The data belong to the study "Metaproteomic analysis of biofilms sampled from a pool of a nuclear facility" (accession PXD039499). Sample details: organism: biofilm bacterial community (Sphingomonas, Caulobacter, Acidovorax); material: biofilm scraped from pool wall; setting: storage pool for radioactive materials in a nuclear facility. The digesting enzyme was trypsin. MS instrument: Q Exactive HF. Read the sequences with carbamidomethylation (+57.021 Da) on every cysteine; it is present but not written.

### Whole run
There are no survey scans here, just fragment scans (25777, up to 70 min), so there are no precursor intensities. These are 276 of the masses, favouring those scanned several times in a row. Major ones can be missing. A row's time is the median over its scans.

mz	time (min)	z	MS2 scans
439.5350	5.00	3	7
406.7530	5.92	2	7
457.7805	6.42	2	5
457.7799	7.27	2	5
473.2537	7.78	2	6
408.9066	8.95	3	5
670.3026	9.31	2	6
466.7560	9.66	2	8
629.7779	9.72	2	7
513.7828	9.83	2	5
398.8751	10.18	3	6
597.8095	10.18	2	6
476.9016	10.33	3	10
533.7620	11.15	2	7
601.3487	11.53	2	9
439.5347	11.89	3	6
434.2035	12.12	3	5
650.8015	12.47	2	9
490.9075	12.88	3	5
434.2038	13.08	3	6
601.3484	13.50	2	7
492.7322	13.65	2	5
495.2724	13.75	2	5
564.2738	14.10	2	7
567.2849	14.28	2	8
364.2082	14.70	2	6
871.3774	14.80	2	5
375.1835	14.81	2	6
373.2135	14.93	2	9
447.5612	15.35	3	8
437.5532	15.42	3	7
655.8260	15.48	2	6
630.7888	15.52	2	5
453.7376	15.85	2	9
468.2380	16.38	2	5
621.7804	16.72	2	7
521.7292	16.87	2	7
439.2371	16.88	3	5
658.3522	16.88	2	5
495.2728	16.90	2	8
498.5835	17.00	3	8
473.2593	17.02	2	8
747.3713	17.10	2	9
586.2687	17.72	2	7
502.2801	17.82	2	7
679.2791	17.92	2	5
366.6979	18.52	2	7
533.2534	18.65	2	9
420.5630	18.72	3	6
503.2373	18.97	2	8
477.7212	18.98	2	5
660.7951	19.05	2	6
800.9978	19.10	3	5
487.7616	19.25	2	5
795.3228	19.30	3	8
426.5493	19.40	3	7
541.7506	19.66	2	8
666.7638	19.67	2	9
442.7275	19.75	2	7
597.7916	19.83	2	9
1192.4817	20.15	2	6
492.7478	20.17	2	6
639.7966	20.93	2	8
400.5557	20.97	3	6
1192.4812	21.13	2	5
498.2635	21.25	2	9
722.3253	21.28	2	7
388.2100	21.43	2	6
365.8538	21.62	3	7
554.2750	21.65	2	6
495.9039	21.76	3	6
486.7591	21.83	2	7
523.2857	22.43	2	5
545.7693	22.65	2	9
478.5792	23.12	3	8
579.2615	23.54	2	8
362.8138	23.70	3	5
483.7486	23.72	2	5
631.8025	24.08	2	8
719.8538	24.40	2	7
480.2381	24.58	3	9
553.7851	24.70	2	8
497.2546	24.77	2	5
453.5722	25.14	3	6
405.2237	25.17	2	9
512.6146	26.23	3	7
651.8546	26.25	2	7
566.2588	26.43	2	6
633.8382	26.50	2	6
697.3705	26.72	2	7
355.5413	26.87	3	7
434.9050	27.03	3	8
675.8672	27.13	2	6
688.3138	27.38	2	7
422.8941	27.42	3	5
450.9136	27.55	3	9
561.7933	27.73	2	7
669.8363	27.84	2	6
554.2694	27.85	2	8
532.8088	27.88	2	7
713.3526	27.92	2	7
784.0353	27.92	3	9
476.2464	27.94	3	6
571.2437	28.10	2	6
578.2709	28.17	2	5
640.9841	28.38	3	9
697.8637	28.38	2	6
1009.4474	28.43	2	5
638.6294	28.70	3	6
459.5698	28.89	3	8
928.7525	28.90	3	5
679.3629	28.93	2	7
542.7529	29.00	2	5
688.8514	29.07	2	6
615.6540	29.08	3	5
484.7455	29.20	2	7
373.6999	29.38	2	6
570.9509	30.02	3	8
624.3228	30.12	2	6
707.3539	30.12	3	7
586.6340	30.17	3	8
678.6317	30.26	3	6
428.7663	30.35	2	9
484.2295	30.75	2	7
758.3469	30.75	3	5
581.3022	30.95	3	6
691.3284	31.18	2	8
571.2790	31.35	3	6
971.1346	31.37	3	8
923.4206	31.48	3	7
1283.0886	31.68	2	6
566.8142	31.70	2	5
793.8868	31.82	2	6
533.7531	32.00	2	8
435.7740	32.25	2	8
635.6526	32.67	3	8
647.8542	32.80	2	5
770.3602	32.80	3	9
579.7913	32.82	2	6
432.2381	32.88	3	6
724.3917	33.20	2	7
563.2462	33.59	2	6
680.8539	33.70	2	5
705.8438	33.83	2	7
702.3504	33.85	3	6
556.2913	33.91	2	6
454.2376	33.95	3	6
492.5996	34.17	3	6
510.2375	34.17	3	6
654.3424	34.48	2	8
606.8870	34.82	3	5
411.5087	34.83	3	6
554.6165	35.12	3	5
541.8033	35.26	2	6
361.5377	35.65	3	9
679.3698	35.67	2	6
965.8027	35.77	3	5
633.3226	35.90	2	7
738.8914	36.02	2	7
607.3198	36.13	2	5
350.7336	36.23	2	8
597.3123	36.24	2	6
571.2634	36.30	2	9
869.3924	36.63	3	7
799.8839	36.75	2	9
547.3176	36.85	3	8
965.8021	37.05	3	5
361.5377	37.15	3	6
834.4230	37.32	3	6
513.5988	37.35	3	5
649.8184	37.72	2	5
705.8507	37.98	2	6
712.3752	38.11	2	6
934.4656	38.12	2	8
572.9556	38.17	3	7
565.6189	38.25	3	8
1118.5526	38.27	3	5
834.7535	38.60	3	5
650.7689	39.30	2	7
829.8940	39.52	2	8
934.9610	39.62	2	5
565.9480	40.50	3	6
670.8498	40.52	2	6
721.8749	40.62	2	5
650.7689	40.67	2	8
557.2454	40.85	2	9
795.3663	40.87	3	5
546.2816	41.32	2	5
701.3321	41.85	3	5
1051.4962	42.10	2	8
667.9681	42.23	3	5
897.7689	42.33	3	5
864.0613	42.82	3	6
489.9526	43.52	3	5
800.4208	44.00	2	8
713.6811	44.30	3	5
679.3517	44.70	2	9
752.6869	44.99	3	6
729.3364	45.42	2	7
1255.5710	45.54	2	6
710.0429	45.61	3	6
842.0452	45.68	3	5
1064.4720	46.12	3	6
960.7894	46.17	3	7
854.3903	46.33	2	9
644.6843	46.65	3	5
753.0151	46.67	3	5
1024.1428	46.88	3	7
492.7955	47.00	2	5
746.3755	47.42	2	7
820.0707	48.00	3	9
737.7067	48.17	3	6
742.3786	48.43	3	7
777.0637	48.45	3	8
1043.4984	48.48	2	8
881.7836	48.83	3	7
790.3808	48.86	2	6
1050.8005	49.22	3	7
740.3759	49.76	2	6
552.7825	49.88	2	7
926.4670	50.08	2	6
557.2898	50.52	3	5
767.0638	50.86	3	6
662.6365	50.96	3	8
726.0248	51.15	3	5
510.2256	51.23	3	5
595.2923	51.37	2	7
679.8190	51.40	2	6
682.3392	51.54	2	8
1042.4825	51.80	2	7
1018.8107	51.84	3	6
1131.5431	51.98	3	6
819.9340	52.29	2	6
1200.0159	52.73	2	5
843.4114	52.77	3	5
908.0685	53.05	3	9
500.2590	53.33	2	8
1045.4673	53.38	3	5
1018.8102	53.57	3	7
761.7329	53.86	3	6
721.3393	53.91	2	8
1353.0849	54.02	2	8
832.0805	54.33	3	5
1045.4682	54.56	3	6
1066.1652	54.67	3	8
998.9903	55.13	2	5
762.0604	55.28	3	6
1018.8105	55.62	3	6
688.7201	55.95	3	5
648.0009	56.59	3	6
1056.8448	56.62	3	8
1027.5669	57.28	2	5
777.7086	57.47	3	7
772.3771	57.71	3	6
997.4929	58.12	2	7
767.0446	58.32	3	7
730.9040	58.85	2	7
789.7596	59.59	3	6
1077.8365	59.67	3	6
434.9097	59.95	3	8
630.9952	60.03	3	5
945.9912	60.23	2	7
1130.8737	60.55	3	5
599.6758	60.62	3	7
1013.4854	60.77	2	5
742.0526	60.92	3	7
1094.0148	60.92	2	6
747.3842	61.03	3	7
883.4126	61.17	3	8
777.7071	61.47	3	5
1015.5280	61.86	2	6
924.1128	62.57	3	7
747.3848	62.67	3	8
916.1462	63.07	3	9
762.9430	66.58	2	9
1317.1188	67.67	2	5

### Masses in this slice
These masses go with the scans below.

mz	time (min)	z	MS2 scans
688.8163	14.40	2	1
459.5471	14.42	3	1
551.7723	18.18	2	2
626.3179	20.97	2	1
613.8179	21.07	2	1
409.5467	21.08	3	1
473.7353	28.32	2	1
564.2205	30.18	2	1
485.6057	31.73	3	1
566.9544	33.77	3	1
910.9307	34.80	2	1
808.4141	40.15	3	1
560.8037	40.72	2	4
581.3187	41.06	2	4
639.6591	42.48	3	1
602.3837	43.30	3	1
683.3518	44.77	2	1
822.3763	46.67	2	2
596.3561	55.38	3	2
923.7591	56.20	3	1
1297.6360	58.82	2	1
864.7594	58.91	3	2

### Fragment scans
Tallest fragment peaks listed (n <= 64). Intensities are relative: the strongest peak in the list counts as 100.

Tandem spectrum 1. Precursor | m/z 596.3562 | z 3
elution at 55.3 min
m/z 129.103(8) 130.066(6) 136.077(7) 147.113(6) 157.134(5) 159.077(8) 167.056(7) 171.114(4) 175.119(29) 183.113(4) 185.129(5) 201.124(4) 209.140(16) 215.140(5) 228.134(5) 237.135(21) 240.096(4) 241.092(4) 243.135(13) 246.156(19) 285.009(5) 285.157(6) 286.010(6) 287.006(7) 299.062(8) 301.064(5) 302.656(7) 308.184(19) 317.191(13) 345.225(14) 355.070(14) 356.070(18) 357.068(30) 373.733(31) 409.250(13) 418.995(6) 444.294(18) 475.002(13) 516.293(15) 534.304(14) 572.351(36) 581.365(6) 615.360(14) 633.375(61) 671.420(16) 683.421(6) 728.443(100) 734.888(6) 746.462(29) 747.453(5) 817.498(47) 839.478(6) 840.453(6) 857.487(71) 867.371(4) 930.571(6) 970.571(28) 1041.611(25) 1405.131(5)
Proposed peptide: HVPVTVLALEGVQVVAR, almost certain
Peak labels: y1 175.12 | y2 246.16 | y3 345.23 | y4 444.29 | y5 572.35 | y6 671.42 | y7 728.44 | y8 857.49 | y9 970.57 | y10 1041.61 | b2 237.14 | b5 534.30 | b6 633.38 | b6²⁺ 317.19 | b7 746.46 | b7²⁺ 373.73 | b8 817.50 | b8²⁺ 409.25 | b9 930.57 | y8-H2O 839.48 | y8-NH3 840.45 | b5-H2O 516.29 | b6-H2O 615.36 | b6-H2O²⁺ 308.18 | a2 209.14 | internal LA-CO 157.13 | internal VA 171.11 | internal VT-H2O 183.11 | internal LA 185.13 | internal VT 201.12 | internal LE-CO 215.14 | internal VQ 228.13 | internal LE 243.14 | internal GVQ 285.16 | internal PVTVLA 581.37

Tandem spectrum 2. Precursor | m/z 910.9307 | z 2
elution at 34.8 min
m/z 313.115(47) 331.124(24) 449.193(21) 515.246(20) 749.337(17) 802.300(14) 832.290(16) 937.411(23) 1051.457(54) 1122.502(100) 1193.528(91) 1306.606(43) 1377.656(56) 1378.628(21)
Proposed peptide: DNTLALAANSTTAQNCR, almost certain
Peak labels: y3 449.19 | y6 749.34 | y8 937.41 | y9 1051.46 | y10 1122.50 | y11 1193.53 | y12 1306.61 | y13 1377.66 | b3 331.12 | b5 515.25 | b3-H2O 313.12

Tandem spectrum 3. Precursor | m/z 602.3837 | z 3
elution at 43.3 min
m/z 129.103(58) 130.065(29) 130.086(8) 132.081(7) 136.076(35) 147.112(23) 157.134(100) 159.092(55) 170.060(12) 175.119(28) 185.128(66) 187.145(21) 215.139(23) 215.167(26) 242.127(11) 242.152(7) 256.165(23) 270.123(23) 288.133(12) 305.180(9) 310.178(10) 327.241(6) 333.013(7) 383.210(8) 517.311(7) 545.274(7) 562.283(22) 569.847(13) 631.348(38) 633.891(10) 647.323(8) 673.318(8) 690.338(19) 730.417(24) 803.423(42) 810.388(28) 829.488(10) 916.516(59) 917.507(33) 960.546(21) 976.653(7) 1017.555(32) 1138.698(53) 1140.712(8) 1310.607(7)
Proposed peptide: ALALGLKPIVVVNKVDR, almost certain
Peak labels: y1 175.12 | y4 517.31 | y5 631.35 | y6 730.42 | y7 829.49 | y10 1138.70 | y10²⁺ 569.85 | y11²⁺ 633.89 | b2 185.13 | b3 256.17 | b10 976.65 | a2 157.13 | internal ALG 242.15

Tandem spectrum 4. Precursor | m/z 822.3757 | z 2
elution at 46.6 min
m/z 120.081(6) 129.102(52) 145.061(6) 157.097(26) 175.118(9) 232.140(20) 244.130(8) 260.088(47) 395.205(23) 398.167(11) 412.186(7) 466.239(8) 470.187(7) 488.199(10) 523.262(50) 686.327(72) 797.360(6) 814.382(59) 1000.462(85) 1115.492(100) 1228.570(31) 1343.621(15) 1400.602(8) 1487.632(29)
Proposed peptide: GVSGDIDWQYGAYGR, almost certain
Peak labels: y1 175.12 | y2 232.14 | y3 395.21 | y4 466.24 | y5 523.26 | y6 686.33 | y7 814.38 | y8 1000.46 | y9 1115.49 | y10 1228.57 | y11 1343.62 | y12 1400.60 | y13 1487.63 | b2 157.10 | b3 244.13 | y7-NH3 797.36 | b5-H2O 398.17 | a2 129.10 | internal SG 145.06 | internal SGD 260.09

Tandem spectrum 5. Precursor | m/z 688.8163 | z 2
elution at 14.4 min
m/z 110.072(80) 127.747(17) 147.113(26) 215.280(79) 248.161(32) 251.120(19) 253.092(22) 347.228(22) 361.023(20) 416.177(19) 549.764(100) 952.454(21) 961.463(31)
Proposed peptide: MFHDQQNEVTK, almost certain
Peak labels: y1 147.11 | y2 248.16 | y3 347.23 | y8 961.46 | y9²⁺ 549.76 | b3 416.18 | a2 251.12 | internal HD 253.09 | imm. H 110.07

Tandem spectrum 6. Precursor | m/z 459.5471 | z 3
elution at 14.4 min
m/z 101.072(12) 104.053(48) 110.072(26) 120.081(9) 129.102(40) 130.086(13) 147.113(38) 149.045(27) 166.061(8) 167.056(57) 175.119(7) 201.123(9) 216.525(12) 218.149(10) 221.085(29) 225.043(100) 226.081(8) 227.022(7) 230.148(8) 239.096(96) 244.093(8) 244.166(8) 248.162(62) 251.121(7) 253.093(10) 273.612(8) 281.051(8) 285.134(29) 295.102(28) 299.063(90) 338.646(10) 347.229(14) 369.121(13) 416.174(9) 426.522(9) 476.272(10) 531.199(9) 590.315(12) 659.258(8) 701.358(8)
The same neutral mass as scan 5, at another charge and at about the same time. Recurring here: that scan's b3, y1, y2 and y3.
Proposed peptide: MFHDQQNEVTK, almost certain
Peak labels: y1 147.11 | y2 248.16 | y3 347.23 | y4 476.27 | y5 590.32 | b3 416.17 | b4 531.20 | b5 659.26 | y1-H2O 129.10 | y1-NH3 130.09 | y2-H2O 230.15 | y6-NH3 701.36 | a2 251.12 | imm. Q 101.07 | imm. M 104.05 | imm. H 110.07 | imm. F 120.08

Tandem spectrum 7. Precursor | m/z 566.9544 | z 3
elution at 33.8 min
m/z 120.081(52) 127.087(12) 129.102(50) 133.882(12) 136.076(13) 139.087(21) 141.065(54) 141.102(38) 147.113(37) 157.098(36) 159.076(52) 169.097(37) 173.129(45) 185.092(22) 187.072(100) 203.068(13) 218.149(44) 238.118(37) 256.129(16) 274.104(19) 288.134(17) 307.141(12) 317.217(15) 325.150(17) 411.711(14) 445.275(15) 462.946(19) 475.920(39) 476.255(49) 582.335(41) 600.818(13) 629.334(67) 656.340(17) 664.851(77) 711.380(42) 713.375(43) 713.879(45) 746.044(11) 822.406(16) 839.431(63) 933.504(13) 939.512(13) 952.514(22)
Proposed peptide: ADSPAGTFLQEHQVAK, almost certain
Peak labels: y1 147.11 | y2 218.15 | y3 317.22 | y4 445.28 | y5 582.34 | y6 711.38 | y7 839.43 | y8 952.51 | y10²⁺ 600.82 | y11²⁺ 629.33 | y12²⁺ 664.85 | y13²⁺ 713.38 | y13³⁺ 475.92 | b2 187.07 | b3 274.10 | y1-H2O 129.10 | y7-NH3 822.41 | y7-NH3²⁺ 411.71 | y12-NH3²⁺ 656.34 | a2 159.08 | internal PA-CO 141.10 | internal SP-CO 157.10 | internal PA 169.10 | internal SP 185.09 | internal SPA-H2O 238.12 | internal SPA 256.13 | imm. F 120.08 | y13³⁺ iso1 476.26 | y13²⁺ iso1 713.88

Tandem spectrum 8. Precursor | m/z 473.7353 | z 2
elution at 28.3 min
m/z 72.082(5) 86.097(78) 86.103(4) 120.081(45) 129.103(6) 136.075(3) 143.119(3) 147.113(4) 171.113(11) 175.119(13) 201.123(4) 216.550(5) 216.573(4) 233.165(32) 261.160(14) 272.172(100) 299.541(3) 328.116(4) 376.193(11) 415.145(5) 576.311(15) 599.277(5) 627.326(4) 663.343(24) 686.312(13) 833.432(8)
Proposed peptide: FLSPDDPR, about even
Peak labels: y1 175.12 | y2 272.17 | y5 599.28 | y6 686.31 | b2 261.16 | a2 233.17 | internal LS 201.12 | internal PDD 328.12 | internal SPDD 415.15 | imm. L/I 86.10 | imm. F 120.08

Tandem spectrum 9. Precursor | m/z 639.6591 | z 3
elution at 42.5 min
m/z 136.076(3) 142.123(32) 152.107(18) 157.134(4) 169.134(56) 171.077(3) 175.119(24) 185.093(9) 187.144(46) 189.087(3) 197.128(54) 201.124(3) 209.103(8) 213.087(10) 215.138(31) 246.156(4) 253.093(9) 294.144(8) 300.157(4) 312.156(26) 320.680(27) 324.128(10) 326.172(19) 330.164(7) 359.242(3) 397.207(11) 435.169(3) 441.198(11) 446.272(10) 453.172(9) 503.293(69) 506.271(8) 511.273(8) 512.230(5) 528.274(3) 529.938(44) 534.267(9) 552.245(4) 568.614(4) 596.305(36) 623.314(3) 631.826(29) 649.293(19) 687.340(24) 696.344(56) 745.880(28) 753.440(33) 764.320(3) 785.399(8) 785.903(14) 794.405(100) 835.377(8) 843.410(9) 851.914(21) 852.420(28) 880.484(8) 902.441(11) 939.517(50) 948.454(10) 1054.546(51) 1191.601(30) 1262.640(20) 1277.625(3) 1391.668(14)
Proposed peptide: LTDPVEAHDWLHGSLAR, almost certain
Peak labels: y1 175.12 | y2 246.16 | y3 359.24 | y4 446.27 | y5 503.29 | y6²⁺ 320.68 | y7 753.44 | y8 939.52 | y9 1054.55 | y10 1191.60 | y10²⁺ 596.31 | y11 1262.64 | y11²⁺ 631.83 | y12 1391.67 | y12²⁺ 696.34 | y13²⁺ 745.88 | y14²⁺ 794.41 | y14³⁺ 529.94 | y15²⁺ 851.91 | y16²⁺ 902.44 | b2 215.14 | b3 330.16 | b11 1277.63 | y12-H2O²⁺ 687.34 | y14-H2O²⁺ 785.40 | y15-NH3²⁺ 843.41 | b2-H2O 197.13 | b3-H2O 312.16 | a2 187.14 | internal DP-CO 185.09 | internal SL 201.12 | internal AH 209.10 | internal DP 213.09 | internal HD 253.09 | internal VEA 300.16 | internal AHD 324.13 | internal PVE 326.17 | internal PVEA 397.21 | internal DPVE 441.20 | internal EAHD 453.17 | internal PVEAH 534.27 | internal PVEAHD 649.29 | y14-H2O²⁺ iso1 785.90 | y15²⁺ iso1 852.42

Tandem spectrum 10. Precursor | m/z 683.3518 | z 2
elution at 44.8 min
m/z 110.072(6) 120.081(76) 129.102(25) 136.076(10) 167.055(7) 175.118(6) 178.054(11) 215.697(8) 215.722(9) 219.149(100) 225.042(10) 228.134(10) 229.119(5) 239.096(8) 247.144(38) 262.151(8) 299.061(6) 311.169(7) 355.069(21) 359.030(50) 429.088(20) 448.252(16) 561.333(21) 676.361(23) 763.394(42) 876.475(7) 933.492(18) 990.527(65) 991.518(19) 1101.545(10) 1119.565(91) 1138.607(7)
Proposed peptide: FVEGGLSDLSVSR, almost certain
Peak labels: y1 175.12 | y2 262.15 | y4 448.25 | y5 561.33 | y6 676.36 | y7 763.39 | y8 876.48 | y9 933.49 | y10 990.53 | y11 1119.57 | b2 247.14 | y11-H2O 1101.55 | a2 219.15 | internal GGL 228.13 | internal VE 229.12 | imm. F 120.08

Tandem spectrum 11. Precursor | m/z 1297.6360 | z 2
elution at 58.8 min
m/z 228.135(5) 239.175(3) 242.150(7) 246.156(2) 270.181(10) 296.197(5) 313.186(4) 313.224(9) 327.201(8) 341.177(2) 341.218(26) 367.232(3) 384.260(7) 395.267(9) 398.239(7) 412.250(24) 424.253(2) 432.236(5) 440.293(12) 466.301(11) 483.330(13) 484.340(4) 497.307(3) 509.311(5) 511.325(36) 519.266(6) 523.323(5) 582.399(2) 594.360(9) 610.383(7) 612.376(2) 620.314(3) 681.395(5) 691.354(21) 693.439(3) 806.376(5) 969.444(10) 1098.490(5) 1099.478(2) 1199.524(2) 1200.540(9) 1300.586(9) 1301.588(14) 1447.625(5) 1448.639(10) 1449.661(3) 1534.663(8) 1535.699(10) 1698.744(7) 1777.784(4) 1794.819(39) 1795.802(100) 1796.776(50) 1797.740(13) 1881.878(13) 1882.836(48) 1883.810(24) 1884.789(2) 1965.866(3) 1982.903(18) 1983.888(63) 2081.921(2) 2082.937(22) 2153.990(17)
Proposed peptide: VAVGLAVTSPYSFTTEYDATSWAR with an M+2 precursor, almost certain
Peak labels: y2 246.16 | y3 432.24 | y4 519.27 | y5 620.31 | y6 691.35 | y7 806.38 | y8 969.44 | y9 1098.49 | y10 1199.52 | y11 1300.59 | y12 1447.63 | y13 1534.66 | y15 1794.82 | y17 1982.90 | y18 2081.92 | b3 270.18 | b4 327.20 | b5 440.29 | b6 511.33 | b7 610.38 | y15-NH3 1777.78 | y17-NH3 1965.87 | b8-H2O 693.44 | a6 483.33 | a7 582.40 | internal AVG 228.14 | internal GLA 242.15 | internal AVGL 341.22 | y11 iso1 1301.59 | y12 iso1 1448.64 | y18 iso1 2082.94

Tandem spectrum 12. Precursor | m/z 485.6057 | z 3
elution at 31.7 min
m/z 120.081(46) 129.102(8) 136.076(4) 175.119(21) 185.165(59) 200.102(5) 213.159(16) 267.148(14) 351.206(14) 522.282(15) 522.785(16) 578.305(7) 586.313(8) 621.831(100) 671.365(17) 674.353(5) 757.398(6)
Proposed peptide: LVAQGVADQLERR, almost certain
Peak labels: y1 175.12 | y5²⁺ 351.21 | y9²⁺ 522.28 | y10²⁺ 586.31 | y11²⁺ 621.83 | y12²⁺ 671.37 | b2 213.16 | a2 185.17 | internal AQ 200.10 | y9²⁺ iso1 522.79

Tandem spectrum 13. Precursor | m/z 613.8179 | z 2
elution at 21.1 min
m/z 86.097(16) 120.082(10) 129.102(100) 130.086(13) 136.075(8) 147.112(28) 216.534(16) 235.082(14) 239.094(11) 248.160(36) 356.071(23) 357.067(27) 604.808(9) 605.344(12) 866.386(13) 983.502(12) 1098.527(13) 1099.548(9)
Proposed peptide: KDGSTETFLTK, almost certain
Peak labels: y1 147.11 | y2 248.16 | y9 983.50 | y10 1098.53 | b8 866.39 | y1-H2O 129.10 | y1-NH3 130.09 | p-H2O²⁺ 604.81 | imm. L/I 86.10 | imm. F 120.08

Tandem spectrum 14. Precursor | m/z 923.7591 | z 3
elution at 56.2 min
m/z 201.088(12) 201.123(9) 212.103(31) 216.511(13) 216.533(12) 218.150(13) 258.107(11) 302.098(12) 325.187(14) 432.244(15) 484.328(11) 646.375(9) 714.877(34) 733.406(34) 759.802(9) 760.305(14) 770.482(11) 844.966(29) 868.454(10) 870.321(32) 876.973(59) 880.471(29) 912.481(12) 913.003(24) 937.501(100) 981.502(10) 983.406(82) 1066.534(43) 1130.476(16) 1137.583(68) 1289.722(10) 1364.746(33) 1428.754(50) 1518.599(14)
Proposed peptide: SGPCMHEAIFSDEGLAEGFSTIDVAK with an M+1 precursor, highly likely
Peak labels: y2 218.15 | y4 432.24 | y6 646.38 | y7 733.41 | y8 880.47 | y9 937.50 | y10 1066.53 | y11 1137.58 | b8 870.32 | b9 983.41 | b10 1130.48 | b14 1518.60 | b14²⁺ 759.80 | y2-NH3 201.12 | internal EA 201.09 | internal AEG 258.11 | internal DEG 302.10 | b14²⁺ iso1 760.31

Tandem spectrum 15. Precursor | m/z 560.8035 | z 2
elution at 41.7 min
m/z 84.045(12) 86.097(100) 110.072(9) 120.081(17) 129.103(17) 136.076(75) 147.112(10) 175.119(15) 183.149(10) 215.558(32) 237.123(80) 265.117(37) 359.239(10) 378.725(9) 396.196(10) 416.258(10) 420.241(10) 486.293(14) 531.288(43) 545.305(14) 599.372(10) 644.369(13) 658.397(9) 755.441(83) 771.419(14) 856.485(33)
Proposed peptide: TYTPLELAGR, almost certain
Peak labels: y1 175.12 | y4 416.26 | y5 545.31 | y6 658.40 | y7 755.44 | y8 856.49 | b2 265.12 | y8-NH3²⁺ 420.24 | a2 237.12 | imm. E-H2O 84.05 | imm. L/I 86.10 | imm. Y 136.08

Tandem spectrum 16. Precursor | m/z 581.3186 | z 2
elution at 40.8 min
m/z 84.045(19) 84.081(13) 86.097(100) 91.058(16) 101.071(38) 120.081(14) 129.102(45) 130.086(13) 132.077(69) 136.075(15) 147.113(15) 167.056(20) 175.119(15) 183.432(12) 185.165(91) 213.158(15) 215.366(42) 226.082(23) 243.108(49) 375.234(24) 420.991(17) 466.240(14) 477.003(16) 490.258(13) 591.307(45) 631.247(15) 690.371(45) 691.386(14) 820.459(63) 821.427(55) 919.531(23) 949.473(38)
Proposed peptide: VIQMVTDSLR, almost certain
Peak labels: y1 175.12 | y3 375.23 | y4 490.26 | y5 591.31 | y6 690.37 | y7 821.43 | y8 949.47 | b2 213.16 | y8-H2O²⁺ 466.24 | a2 185.17 | imm. Q-NH3 84.05 | imm. L/I 86.10 | imm. Q 101.07

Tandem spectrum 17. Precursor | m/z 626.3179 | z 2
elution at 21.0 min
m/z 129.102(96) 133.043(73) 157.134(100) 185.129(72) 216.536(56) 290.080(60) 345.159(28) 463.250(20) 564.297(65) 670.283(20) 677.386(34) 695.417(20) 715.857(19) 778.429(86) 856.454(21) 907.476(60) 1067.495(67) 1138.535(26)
Proposed peptide: IACETLTTTNK, almost certain
Peak labels: y4 463.25 | y5 564.30 | y6 677.39 | y7 778.43 | y8 907.48 | y9 1067.50 | y10 1138.54 | b2 185.13 | b3 345.16 | y1-H2O 129.10 | a2 157.13 | internal CE 290.08 | imm. C(cam) 133.04

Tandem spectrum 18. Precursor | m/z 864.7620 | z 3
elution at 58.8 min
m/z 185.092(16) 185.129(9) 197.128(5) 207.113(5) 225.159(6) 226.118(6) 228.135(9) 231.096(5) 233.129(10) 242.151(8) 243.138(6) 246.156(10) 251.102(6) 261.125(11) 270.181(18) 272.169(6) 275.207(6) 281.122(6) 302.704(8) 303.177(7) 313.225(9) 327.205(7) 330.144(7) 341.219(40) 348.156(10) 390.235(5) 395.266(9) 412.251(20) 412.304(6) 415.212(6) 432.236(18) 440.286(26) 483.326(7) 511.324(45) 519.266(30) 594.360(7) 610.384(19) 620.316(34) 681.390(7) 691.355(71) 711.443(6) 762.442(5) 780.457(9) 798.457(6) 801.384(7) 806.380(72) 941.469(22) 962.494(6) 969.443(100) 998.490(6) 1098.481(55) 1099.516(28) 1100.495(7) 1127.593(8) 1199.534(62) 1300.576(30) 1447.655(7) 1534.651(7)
Proposed peptide: VAVGLAVTSPYSFTTEYDATSWAR, almost certain
Peak labels: y2 246.16 | y3 432.24 | y4 519.27 | y5 620.32 | y6 691.36 | y7 806.38 | y8 969.44 | y9 1098.48 | y10 1199.53 | y11 1300.58 | y12 1447.66 | b3 270.18 | b4 327.21 | b5 440.29 | b6 511.32 | b7 610.38 | b8 711.44 | y3-NH3 415.21 | b9-H2O 780.46 | b12-H2O 1127.59 | a6 483.33 | internal SP 185.09 | internal LA 185.13 | internal AVG 228.14 | internal TE 231.10 | internal PY-CO 233.13 | internal GLA 242.15 | internal YS 251.10 | internal PY 261.13 | internal SPY-H2O 330.14 | internal AVGL 341.22 | internal SPY 348.16

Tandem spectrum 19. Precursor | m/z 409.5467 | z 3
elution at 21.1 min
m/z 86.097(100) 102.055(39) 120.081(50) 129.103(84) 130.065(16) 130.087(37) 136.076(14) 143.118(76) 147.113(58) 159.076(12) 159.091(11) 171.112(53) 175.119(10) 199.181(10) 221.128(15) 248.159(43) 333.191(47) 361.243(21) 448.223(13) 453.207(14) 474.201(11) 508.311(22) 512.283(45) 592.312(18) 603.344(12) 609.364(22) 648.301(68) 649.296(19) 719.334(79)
Proposed peptide: KDGSTETFLTK, almost certain
Peak labels: y1 147.11 | y2 248.16 | y3 361.24 | y4 508.31 | y5 609.36 | b7 719.33 | y1-H2O 129.10 | y1-NH3 130.09 | imm. L/I 86.10 | imm. E 102.06 | imm. F 120.08

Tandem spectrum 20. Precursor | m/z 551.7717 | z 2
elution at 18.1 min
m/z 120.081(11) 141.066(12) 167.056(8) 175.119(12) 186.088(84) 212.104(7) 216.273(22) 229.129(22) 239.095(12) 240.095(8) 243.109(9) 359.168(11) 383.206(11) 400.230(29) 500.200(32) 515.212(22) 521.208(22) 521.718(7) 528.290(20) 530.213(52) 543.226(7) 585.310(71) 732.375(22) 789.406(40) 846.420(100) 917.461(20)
Proposed peptide: GGAAGGFGGAPQR, almost certain
Peak labels: y1 175.12 | y3 400.23 | y5 528.29 | y6 585.31 | y7 732.38 | y8 789.41 | y9 846.42 | y10 917.46 | b3 186.09 | y3-NH3 383.21 | imm. F 120.08

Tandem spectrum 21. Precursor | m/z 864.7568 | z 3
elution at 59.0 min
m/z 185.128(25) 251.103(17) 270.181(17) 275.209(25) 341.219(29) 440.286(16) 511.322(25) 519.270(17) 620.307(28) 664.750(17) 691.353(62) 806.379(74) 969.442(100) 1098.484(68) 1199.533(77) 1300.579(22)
The same precursor as scan 18 and at about the same time. The peaks in common include scan 18's b6, y4, y6, y7, y8, y9, y10 and y11.
Proposed peptide: VAVGLAVTSPYSFTTEYDATSWAR, highly likely
Peak labels: y4 519.27 | y6 691.35 | y7 806.38 | y8 969.44 | y9 1098.48 | y10 1199.53 | y11 1300.58 | b3 270.18 | b5 440.29 | b6 511.32 | internal LA 185.13 | internal YS 251.10 | internal AVGL 341.22

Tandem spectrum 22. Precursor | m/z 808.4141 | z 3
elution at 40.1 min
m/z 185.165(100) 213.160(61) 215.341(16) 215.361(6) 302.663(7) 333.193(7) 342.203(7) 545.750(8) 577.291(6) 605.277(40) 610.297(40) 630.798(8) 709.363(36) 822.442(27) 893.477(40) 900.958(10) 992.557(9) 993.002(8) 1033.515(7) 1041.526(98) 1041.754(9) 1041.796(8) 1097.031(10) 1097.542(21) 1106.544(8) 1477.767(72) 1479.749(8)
Proposed peptide: VIEPGQGGAHPTATDVALVNYTGR, highly likely
Peak labels: y3 333.19 | y5 610.30 | y6 709.36 | y7 822.44 | y8 893.48 | y9 992.56 | y14 1477.77 | y20²⁺ 993.00 | y21²⁺ 1041.53 | b2 213.16 | b3 342.20 | y22-H2O²⁺ 1097.03 | y22-NH3²⁺ 1097.54 | a2 185.17

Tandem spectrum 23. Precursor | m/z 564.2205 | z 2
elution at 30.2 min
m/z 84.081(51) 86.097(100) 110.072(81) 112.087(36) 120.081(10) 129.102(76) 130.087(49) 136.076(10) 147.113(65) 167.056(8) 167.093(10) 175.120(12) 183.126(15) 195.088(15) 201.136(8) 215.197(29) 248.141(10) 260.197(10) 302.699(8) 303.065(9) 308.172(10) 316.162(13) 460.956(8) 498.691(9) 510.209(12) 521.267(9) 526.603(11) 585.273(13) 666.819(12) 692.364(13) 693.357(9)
Proposed peptide: not identified

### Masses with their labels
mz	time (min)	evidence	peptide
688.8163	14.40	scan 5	MFHDQQNEVTK
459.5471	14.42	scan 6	MFHDQQNEVTK
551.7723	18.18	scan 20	GGAAGGFGGAPQR
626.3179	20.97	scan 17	IACETLTTTNK
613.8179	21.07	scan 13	KDGSTETFLTK
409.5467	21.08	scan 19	KDGSTETFLTK
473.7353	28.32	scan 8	FLSPDDPR (uncertain)
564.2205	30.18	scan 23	not assigned
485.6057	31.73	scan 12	LVAQGVADQLERR
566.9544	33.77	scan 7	ADSPAGTFLQEHQVAK
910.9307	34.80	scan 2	DNTLALAANSTTAQNCR
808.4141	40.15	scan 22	VIEPGQGGAHPTATDVALVNYTGR
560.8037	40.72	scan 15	TYTPLELAGR
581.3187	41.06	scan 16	VIQMVTDSLR
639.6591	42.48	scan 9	LTDPVEAHDWLHGSLAR
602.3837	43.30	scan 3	ALALGLKPIVVVNKVDR
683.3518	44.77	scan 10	FVEGGLSDLSVSR
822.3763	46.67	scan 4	GVSGDIDWQYGAYGR
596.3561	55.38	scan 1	HVPVTVLALEGVQVVAR
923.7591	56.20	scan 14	SGPCMHEAIFSDEGLAEGFSTIDVAK with an M+1 precursor
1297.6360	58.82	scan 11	VAVGLAVTSPYSFTTEYDATSWAR with an M+2 precursor
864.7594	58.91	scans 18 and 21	VAVGLAVTSPYSFTTEYDATSWAR